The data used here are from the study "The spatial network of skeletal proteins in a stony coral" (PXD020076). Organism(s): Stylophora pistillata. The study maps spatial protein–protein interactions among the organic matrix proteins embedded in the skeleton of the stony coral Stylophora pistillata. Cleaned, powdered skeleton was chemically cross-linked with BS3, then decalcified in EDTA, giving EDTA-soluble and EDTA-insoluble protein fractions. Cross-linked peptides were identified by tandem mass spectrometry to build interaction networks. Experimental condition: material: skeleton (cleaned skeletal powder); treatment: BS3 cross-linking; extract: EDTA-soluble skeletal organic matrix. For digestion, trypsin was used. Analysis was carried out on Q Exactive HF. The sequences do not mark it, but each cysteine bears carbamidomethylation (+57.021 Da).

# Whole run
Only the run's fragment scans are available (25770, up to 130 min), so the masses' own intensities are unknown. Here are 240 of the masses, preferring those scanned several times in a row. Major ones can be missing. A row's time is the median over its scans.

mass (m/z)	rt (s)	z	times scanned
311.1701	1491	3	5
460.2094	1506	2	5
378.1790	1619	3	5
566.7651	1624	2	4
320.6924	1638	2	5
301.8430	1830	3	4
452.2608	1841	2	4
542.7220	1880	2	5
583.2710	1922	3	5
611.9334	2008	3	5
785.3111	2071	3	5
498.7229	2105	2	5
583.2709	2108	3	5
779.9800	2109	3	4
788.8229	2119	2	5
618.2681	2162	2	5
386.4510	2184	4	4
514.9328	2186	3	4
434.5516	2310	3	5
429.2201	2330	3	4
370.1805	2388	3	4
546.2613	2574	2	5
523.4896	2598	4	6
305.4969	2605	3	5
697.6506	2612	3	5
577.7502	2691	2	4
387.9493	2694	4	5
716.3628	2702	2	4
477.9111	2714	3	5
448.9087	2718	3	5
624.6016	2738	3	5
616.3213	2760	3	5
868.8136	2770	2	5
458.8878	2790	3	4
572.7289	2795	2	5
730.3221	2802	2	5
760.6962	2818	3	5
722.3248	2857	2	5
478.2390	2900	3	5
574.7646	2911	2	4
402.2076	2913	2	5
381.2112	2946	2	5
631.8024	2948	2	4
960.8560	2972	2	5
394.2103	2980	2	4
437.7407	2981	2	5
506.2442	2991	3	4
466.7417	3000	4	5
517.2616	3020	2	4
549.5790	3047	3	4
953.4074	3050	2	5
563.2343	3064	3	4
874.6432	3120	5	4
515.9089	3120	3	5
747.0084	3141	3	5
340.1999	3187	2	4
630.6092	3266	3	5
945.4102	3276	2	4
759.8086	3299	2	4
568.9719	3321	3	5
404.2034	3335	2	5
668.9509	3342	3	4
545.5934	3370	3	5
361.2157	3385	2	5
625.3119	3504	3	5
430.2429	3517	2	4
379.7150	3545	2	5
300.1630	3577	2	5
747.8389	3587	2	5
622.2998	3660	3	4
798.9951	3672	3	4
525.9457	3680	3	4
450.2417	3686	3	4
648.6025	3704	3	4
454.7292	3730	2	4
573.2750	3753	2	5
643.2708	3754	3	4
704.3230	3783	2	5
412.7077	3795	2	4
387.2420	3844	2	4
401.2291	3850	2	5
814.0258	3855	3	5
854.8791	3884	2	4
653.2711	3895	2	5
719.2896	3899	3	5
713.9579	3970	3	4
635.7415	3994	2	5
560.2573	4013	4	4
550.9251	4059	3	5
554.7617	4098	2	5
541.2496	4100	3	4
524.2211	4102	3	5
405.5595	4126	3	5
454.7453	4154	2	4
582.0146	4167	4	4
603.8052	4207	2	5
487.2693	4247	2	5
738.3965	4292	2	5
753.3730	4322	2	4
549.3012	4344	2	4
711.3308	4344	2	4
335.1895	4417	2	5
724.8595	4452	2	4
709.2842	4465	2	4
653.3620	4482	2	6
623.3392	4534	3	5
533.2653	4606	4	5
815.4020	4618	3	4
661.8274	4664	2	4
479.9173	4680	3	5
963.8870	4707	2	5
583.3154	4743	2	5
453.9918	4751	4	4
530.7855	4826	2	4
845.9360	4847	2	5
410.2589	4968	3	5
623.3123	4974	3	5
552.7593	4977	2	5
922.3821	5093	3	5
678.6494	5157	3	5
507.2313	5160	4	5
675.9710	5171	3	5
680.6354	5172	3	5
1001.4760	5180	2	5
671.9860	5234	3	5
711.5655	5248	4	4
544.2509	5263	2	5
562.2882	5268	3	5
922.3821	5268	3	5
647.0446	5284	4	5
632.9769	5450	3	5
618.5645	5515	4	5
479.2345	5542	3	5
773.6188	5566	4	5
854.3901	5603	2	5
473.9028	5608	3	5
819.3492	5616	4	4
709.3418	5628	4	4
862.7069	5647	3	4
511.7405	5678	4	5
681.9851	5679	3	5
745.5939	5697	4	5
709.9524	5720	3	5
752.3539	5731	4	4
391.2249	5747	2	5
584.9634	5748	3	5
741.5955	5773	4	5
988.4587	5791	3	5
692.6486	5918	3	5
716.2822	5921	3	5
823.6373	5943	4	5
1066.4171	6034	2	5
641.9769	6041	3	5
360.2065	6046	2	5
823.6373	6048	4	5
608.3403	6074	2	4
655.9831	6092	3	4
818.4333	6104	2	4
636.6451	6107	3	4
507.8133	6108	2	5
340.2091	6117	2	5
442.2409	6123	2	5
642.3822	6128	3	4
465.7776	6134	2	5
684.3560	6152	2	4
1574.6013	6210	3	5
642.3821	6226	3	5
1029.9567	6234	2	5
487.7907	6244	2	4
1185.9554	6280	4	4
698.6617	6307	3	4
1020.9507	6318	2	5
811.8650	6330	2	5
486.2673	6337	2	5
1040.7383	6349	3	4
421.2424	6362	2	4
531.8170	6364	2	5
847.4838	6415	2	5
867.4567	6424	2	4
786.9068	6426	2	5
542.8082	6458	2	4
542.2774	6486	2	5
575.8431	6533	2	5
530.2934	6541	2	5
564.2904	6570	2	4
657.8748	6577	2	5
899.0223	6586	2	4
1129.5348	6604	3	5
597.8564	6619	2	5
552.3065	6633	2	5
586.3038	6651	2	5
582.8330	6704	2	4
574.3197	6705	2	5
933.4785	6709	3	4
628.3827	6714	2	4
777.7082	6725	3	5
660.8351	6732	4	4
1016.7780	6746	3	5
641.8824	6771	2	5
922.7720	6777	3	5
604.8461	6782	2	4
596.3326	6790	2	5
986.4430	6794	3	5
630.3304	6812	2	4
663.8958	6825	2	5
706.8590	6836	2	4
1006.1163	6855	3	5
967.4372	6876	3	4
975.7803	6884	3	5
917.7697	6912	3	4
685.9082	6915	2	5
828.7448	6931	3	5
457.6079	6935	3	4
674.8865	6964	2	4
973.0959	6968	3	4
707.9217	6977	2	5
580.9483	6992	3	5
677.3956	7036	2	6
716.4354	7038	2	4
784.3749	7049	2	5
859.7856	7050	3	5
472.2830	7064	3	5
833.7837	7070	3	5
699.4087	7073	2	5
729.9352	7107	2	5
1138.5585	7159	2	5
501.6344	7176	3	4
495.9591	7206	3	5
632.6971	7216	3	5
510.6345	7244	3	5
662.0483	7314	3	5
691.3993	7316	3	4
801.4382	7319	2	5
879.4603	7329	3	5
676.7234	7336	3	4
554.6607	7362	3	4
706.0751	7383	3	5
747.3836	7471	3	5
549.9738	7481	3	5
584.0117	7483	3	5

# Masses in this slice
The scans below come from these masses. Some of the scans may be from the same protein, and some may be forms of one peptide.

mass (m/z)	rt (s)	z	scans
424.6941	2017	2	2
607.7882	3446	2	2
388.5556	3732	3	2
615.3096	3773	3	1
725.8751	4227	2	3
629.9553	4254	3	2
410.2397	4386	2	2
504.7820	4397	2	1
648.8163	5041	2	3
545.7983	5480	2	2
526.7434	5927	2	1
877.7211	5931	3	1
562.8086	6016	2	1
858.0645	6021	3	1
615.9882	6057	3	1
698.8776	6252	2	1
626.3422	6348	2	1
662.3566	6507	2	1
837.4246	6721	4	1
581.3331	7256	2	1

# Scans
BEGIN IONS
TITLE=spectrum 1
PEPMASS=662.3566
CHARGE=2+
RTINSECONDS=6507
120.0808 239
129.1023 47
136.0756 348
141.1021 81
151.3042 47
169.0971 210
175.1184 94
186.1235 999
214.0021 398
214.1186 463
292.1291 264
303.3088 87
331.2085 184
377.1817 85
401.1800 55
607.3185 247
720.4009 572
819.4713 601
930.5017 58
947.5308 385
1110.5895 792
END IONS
Candidates: {"NVYQVIFEGVR": "99%"}
Fragment matches:
ion	m/z
a2+	186.1235
y9+	1110.5895
y7+	819.4713
y6+	720.4009
b2+	214.1186
y8+	947.5308
Y immonium	136.0756
int(YQ)	292.1291
y5+	607.3185
F immonium	120.0808
y3+	331.2085
y1+	175.1184
b3+	377.1817
y8-NH3+	930.5017

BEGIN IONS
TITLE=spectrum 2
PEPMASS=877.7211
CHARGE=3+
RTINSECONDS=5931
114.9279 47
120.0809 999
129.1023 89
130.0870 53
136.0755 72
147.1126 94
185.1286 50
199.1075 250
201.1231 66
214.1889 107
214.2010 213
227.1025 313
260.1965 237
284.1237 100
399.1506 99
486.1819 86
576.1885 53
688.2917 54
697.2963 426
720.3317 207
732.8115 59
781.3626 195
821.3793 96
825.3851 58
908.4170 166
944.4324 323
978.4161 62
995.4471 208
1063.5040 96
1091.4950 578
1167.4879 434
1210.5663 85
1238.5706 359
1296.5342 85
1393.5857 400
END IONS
Candidates: {"IAALHCDYFFPEGDSSTGQCDLK": "99%"}
Fragment matches:
ion	m/z
F immonium	120.0809
b9+	1091.4950
y11+	1167.4879
y13++	697.2963
y13+	1393.5857
b10+	1238.5706
b8+	944.4324
int(PE)	227.1025
int(PE-CO)	199.1075
y2+	260.1965
y9+	995.4471
y6+	720.3317
b7+	781.3626
y8+	908.4170
int(PEG)	284.1237
int(PEGD)	399.1506
y7+	821.3793
a9+	1063.5040
y1+	147.1126
y1-H2O+	129.1023
int(PEGDS)	486.1819
y12+	1296.5342
a10+	1210.5663
Y immonium	136.0755
y9-NH3+	978.4161
y13-H2O++	688.2917
int(HCDY)	576.1885
y1-NH3+	130.0870
b2+	185.1286

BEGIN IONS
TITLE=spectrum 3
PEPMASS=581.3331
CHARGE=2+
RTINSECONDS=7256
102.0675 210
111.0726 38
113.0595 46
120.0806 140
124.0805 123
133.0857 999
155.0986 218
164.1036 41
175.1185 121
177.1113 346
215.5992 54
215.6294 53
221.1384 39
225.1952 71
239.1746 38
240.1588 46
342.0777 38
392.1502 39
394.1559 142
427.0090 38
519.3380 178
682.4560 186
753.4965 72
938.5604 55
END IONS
Candidates: unknown

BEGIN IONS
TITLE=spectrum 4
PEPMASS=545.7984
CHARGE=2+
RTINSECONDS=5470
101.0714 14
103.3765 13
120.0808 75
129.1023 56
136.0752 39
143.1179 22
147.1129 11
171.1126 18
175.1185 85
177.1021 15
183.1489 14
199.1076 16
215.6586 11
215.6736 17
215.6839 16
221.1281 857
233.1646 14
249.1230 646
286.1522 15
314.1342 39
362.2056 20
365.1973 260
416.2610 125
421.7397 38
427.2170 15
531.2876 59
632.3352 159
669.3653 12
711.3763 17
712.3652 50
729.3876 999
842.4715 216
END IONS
Candidates: {"TFLPTDLQR": "99%"}
Fragment matches:
ion	m/z
y6+	729.3876
a2+	221.1281
b2+	249.1230
y6++	365.1973
y7+	842.4715
y5+	632.3352
y3+	416.2610
y1+	175.1185
F immonium	120.0808
y4+	531.2876
y6-NH3+	712.3652
int(PTD)	314.1342
y7++	421.7397
b3+	362.2056
int(PT-CO)	171.1126
y6-H2O+	711.3763
int(PT)	199.1076
int(LPTD)	427.2170
y2-NH3+	286.1522
Q immonium	101.0714

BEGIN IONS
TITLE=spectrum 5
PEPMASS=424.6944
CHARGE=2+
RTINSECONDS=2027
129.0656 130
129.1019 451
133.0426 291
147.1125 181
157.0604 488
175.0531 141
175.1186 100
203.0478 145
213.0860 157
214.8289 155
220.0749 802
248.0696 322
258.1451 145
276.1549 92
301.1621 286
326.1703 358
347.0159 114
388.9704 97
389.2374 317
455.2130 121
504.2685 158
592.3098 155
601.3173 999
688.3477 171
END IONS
Candidates: {"CSPDIEK": "99%"}
Fragment matches:
ion	m/z
y5+	601.3173
a2+	220.0749
y1-H2O+	129.1019
int(PDI)	326.1703
b2+	248.0696
y3+	389.2374
a1+	133.0426
y5++	301.1621
y1+	147.1125
y6+	688.3477
y4+	504.2685
int(PD)	213.0860
y2-H2O+	258.1451
int(PDIE)	455.2130
y2+	276.1549

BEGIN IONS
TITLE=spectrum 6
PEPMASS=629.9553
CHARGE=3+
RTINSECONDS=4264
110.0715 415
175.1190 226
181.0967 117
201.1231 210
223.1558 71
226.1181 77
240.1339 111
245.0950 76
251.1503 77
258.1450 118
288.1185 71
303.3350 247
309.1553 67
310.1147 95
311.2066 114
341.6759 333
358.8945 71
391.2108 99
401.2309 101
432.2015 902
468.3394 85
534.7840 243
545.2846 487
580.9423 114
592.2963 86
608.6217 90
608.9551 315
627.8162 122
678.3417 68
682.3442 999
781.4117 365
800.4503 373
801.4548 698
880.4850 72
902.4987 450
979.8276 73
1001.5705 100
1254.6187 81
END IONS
Candidates: {"M[Oxidation]PQCTADTSVVHLPCR": "99%"}
Fragment matches:
ion	m/z
y5+	682.3442
y3+	432.2015
y4+	545.2846
H immonium	110.0715
y6+	781.4117
y5++	341.6759
y9++	534.7840
y1+	175.1190
y11++	627.8162
b2-CH4SO+	181.0967
y15+++	580.9423
y6++	391.2108
precursor-CH4SO+++	608.6217
y10++	592.2963
y11+	1254.6187
int(PQ)	226.1181
int(HL)	251.1503
b2+	245.0950
y7+	880.4850
int(TAD)	288.1185
int(HL-CO)	223.1558
y12++	678.3417
b3-CH4SO+	309.1553

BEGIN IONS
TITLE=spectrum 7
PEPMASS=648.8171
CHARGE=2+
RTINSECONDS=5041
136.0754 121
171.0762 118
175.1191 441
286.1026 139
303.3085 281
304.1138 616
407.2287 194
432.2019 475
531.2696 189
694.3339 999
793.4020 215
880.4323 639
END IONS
Candidates: {"TSDLSVYVPCR": "99%"}
Fragment matches:
ion	m/z
y5+	694.3339
y7+	880.4323
b3+	304.1138
y3+	432.2019
y1+	175.1191
y6+	793.4020
y4+	531.2696
b3-H2O+	286.1026
Y immonium	136.0754
b2-H2O+	171.0762

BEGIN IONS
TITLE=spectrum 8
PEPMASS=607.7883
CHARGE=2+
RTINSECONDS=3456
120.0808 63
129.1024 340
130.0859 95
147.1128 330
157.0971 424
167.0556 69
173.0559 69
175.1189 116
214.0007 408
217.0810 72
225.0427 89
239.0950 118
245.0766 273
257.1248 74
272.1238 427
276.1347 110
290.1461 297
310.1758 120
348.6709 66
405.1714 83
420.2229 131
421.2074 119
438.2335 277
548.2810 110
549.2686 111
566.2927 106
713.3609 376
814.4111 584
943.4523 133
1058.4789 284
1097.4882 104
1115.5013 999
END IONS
Candidates: {"VGN[Deamidated]ETFQQYK": "99%"}
Fragment matches:
ion	m/z
y9+	1115.5013
y6+	814.4111
b3+	272.1238
b2+	157.0971
y5+	713.3609
a2+	129.1024
y1+	147.1128
y8+	1058.4789
y3+	438.2335
int(N[Deamidated]E)	245.0766
y7+	943.4523
y3-H2O+	420.2229
y2+	310.1758
y3-NH3+	421.2074
y4-NH3+	549.2686
int(FQ)	276.1347
y4-H2O+	548.2810
y4+	566.2927
y9-H2O+	1097.4882
y1-NH3+	130.0859
int(QQ)	257.1248
int(N[Deamidated]E-CO)	217.0810
int(GN[Deamidated])	173.0559
y5-NH3++	348.6709
F immonium	120.0808

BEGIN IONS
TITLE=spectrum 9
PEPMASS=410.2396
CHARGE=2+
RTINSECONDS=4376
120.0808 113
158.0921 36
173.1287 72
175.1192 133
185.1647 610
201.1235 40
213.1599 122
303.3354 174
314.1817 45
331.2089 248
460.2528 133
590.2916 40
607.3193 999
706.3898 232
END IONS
Candidates: {"IVFEGVR": "95%"}
Fragment matches:
ion	m/z
y5+	607.3193
a2+	185.1647
y3+	331.2089
y6+	706.3898
y4+	460.2528
y1+	175.1192
b2+	213.1599
F immonium	120.0808
y3-NH3+	314.1817
y5-NH3+	590.2916
y1-NH3+	158.0921

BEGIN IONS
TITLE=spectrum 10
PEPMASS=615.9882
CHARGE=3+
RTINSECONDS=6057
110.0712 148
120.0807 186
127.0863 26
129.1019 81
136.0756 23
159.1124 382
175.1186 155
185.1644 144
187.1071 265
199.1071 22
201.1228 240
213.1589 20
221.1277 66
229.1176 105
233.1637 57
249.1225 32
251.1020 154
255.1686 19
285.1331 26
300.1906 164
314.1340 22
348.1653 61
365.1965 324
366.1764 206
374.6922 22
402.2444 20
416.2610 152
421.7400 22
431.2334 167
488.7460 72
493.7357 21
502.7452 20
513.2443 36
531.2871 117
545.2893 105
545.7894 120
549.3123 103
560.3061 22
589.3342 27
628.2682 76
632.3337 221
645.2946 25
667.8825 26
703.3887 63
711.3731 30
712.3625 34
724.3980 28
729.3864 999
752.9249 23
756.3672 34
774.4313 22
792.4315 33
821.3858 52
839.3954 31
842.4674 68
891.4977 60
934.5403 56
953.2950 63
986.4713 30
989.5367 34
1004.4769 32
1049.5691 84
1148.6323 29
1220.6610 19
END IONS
Compared with scan 4, the neutral mass is about 755.36 Da heavier. The peaks in common include that scan's y1+, y3+, y4+, y5+, y6+, y6++, y7+ and y7++. Moved by the same mass: that scan's b2+ to 1004.4769 (b8+ here).
Candidates: {"DLHFDKTFLPTDLQR": "99%"}
Fragment matches:
ion	m/z
y6+	729.3864
y6++	365.1965
a2+	201.1228
y5+	632.3337
b3+	366.1764
F immonium	120.0807
y1+	175.1186
y3+	416.2610
H immonium	110.0712
y4+	531.2871
b2+	229.1176
b5+	628.2682
y7+	842.4674
int(TF-CO)	221.1277
b3-H2O+	348.1653
b4+	513.2443
b6+	756.3672
y8+	989.5367
y6-NH3+	712.3625
int(TF)	249.1225
b8+	1004.4769
b7-H2O+	839.3954
b8-H2O+	986.4713
y6-H2O+	711.3731
int(HF)	285.1331
y7++	421.7400
int(PT)	199.1071
int(PTD)	314.1340
b8-H2O++	493.7357
b8++	502.7452

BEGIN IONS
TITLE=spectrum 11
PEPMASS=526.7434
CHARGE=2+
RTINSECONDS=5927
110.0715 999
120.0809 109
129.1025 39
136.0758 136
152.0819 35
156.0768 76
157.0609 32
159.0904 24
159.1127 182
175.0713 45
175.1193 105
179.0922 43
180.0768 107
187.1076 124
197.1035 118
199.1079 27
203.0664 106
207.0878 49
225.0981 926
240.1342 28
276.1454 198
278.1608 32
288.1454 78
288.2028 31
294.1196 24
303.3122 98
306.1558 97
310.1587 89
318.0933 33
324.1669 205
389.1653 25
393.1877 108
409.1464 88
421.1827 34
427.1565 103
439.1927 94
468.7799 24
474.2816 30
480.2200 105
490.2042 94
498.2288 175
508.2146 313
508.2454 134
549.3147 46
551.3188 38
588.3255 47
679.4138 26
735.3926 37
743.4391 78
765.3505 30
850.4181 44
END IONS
Candidates: {"SDDFNWLR": "90%"}
Fragment matches:
ion	m/z
F immonium	120.0809
b2+	203.0664
y1+	175.1193
y4+	588.3255
a2+	175.0713
y6+	850.4181
y5+	735.3926
b3+	318.0933
y2+	288.2028
y3+	474.2816
W immonium	159.0904

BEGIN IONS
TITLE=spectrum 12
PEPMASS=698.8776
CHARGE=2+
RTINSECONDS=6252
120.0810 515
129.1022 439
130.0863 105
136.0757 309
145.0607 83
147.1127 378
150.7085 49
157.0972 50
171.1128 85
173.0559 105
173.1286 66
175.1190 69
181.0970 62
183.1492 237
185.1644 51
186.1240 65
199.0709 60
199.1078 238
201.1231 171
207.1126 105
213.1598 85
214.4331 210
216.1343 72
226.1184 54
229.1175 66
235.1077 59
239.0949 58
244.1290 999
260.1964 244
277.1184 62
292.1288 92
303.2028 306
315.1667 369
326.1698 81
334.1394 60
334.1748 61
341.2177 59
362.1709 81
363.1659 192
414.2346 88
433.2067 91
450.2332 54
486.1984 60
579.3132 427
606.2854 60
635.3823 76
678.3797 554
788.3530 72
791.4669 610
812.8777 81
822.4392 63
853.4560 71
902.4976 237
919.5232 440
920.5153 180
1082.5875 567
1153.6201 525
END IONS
Candidates: {"SGVAYQIVFEGVK": "99%"}
Fragment matches:
ion	m/z
b3+	244.1290
y7+	791.4669
y9+	1082.5875
y6+	678.3797
y10+	1153.6201
F immonium	120.0810
y8+	919.5232
y1-H2O+	129.1022
y5+	579.3132
y1+	147.1127
b4+	315.1667
Y immonium	136.0757
y3+	303.2028
y8-NH3+	902.4976
int(AYQ)	363.1659
y1-NH3+	130.0863
int(AY-CO)	207.1126
int(YQ)	292.1288
int(VFEG)	433.2067
y4-H2O+	414.2346
int(IV)	213.1598
int(VA)	171.1128
b2+	145.0607
a3+	216.1343
int(FE)	277.1184
int(VAY)	334.1748
b6+	606.2854
int(FEG)	334.1394
int(AY)	235.1077
int(QIV)	341.2177
b3-H2O+	226.1184
int(IV-CO)	185.1644
int(GV)	157.0972

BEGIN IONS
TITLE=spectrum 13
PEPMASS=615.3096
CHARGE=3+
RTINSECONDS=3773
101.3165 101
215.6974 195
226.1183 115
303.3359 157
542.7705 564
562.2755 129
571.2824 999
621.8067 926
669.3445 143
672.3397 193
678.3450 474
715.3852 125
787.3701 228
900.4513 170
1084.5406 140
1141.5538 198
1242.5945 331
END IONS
Candidates: {"GSTGSVLTGPSIDHTTGTR": "90%"}
Fragment matches:
ion	m/z
y11++	571.2824
y12++	621.8067
y10++	542.7705
y13++	678.3450
y12+	1242.5945
y7+	787.3701
y11+	1141.5538
y6+	672.3397
y8+	900.4513
y13-H2O++	669.3445
y10+	1084.5406
y11-H2O++	562.2755

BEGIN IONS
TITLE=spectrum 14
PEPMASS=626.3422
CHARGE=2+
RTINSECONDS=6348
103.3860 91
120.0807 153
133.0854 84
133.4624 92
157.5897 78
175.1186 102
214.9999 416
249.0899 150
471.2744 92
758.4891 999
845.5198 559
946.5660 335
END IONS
Candidates: {"GTM[Oxidation]TSPLFLIR": "90%"}
Fragment matches:
ion	m/z
y6+	758.4891
y7+	845.5198
y8+	946.5660
F immonium	120.0807
int(TM[Oxidation])	249.0899
y1+	175.1186

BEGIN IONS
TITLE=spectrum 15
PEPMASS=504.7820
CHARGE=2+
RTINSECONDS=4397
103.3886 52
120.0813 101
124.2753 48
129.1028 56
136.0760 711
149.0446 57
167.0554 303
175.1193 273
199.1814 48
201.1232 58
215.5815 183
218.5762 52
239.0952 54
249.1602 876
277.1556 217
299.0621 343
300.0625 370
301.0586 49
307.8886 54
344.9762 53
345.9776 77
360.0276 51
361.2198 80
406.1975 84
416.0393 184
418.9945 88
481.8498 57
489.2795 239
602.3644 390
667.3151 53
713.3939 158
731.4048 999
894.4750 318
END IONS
Candidates: {"IYELQSVR selected as M+1": "90%"}
Fragment matches:
ion	m/z
y6+	731.4048
a2+	249.1602
Y immonium	136.0760
y5+	602.3644
y7+	894.4750
y1+	175.1193
y4+	489.2795
b2+	277.1556
y6-H2O+	713.3939
b3+	406.1975
y3+	361.2198

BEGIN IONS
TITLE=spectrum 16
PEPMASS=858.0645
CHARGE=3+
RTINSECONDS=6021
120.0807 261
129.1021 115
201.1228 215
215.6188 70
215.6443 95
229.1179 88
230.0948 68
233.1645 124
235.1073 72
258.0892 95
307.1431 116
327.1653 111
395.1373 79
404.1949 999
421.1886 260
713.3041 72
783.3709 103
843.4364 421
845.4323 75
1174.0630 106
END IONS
Candidates: {"FICYAQFSPCNVNQPTQIPCK": "60%"}
Fragment matches:
ion	m/z
y3+	404.1949
y7+	843.4364
F immonium	120.0807
b3+	421.1886
a2+	233.1645
y2+	307.1431
y1-H2O+	129.1021
int(QPT)	327.1653
int(PC)	258.0892
int(CYA)	395.1373
int(YA)	235.1073
int(PCNVNQ)	713.3041
int(PC-CO)	230.0948

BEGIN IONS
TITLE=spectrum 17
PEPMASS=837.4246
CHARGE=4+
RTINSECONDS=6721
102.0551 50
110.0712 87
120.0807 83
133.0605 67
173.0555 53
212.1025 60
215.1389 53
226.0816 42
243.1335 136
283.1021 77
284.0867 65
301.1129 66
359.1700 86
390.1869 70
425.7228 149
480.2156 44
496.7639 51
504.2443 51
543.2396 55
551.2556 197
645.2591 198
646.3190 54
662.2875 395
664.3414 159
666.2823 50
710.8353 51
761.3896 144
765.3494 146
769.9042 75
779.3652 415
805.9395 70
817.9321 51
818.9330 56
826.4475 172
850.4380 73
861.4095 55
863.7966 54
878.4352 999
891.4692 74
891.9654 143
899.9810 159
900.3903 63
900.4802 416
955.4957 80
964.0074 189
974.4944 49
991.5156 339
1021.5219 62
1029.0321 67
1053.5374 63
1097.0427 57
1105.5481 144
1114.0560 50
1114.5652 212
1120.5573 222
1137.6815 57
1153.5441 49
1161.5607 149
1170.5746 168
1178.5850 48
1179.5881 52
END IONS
Candidates: unidentified

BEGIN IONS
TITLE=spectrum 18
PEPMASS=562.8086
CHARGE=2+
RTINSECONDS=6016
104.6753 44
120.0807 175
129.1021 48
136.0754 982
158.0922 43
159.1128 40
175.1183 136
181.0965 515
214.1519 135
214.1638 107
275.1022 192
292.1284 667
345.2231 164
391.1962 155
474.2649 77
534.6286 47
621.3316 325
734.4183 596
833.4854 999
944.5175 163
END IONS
Candidates: {"YQVLFEGIR": "99%"}
Fragment matches:
ion	m/z
y7+	833.4854
Y immonium	136.0754
b2+	292.1284
y6+	734.4183
y5+	621.3316
b2-NH3+	275.1022
F immonium	120.0807
y3+	345.2231
y8-NH3+	944.5175
b3+	391.1962
y1+	175.1183
y4+	474.2649
y1-NH3+	158.0922

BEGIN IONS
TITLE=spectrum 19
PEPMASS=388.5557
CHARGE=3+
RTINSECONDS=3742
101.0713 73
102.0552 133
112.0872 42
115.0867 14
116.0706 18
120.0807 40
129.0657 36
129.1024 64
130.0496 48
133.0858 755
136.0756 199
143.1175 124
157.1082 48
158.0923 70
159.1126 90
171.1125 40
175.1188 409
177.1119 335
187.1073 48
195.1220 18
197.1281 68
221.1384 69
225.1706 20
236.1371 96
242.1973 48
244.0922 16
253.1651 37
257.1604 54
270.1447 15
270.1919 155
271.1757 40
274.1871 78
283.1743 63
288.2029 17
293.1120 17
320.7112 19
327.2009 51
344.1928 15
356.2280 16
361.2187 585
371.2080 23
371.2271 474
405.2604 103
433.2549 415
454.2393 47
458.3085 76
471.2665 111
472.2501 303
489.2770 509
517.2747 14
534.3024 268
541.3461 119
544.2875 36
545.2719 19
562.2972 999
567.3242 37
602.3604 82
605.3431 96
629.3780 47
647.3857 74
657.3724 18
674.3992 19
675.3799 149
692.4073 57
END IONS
Candidates: {"RIYELQSVR": "90%"}
Fragment matches:
ion	m/z
b4+	562.2972
y3+	361.2187
y4+	489.2770
b3+	433.2549
y1+	175.1188
y4-NH3+	472.2501
a4+	534.3024
Y immonium	136.0756
b2+	270.1919
b5+	675.3799
E immonium	102.0552
y4-H2O+	471.2665
a3+	405.2604
y4-H2O++	236.1371
int(SV-CO)	159.1126
y5+	602.3604
y2+	274.1871
a5+	647.3857
Q immonium	101.0713
y1-NH3+	158.0923
y2-NH3+	257.1604
y1-H2O+	157.1082
int(SV)	187.1073
a2+	242.1973
R-NH3 immonium	112.0872
b2-NH3+	253.1651
b4-H2O+	544.2875
b4-NH3+	545.2719
b5-H2O+	657.3724
int(YE)	293.1120
y3-NH3+	344.1928

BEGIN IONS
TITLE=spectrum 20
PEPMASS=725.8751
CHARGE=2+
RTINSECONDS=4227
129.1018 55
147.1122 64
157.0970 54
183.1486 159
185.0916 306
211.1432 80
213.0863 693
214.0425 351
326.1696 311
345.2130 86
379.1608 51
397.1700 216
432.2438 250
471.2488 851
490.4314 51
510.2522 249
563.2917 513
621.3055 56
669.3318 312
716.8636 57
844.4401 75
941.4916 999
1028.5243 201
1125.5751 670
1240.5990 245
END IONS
Candidates: {"IPDPSPPISDSPTK": "99%"}
Fragment matches:
ion	m/z
y9+	941.4916
y9++	471.2488
int(PD)	213.0863
y11+	1125.5751
y11++	563.2917
y13++	669.3318
b3+	326.1696
int(PS)	185.0916
y4+	432.2438
b5+	510.2522
y12+	1240.5990
int(PDPS)	397.1700
y10+	1028.5243
a2+	183.1486
y3+	345.2130
b2+	211.1432
y8+	844.4401
y1+	147.1122
precursor-H2O++	716.8636
y1-H2O+	129.1018
int(PS-CO)	157.0970

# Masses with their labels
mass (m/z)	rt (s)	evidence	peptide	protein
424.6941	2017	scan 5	CSPDIEK	Fzd4
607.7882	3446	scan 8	VGN[Deamidated]ETFQQYK	Fzd4
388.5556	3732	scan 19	RIYELQSVR	Thrombospondin-like protein (M1TA62)
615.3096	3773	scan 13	GSTGSVLTGPSIDHTTGTR	MALRD1
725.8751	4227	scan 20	IPDPSPPISDSPTK	Fzd4
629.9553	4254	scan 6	M[Oxidation]PQCTADTSVVHLPCR	Fzd4
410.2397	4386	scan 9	IVFEGVR	MALRD1
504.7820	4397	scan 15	IYELQSVR selected as M+1	HMCN1
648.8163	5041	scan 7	TSDLSVYVPCR	Fzd4
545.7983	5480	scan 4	TFLPTDLQR	Fzd4
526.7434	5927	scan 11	SDDFNWLR	MALRD1
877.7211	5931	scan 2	IAALHCDYFFPEGDSSTGQCDLK	Fzd4
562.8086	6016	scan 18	YQVLFEGIR	MALRD1
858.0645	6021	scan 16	FICYAQFSPCNVNQPTQIPCK (uncertain)	Fzd4, if the peptide is right
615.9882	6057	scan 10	DLHFDKTFLPTDLQR	Fzd4
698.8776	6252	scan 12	SGVAYQIVFEGVK	MALRD1
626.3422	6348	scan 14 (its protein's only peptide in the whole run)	GTM[Oxidation]TSPLFLIR	Emr1 (rests on one peptide)
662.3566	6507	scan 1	NVYQVIFEGVR	MALRD1
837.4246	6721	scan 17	no label	-
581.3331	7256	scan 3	no label	-

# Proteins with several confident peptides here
- Scans 1, 9, 11, 12, 13 and 18: 6 peptides of MAM and LDL-receptor class A domain-containing protein 1 (MALRD1, A0A2B4S394). These scans cover residues 1489-1495, 2340-2350, 3104-3122, 3374-3386, 3544-3552 and 8056-8063 of its 9565 residues.
- Scans 2, 4, 5, 6, 7, 8, 10 and 20: 8 peptides of Frizzled-4 (Fzd4, A0A2B4SXW0). These scans cover residues 306-315, 429-443, 458-464, 471-486, 505-527, 537-550 and 692-702 of its 1316 residues. Scan 16 may belong here too.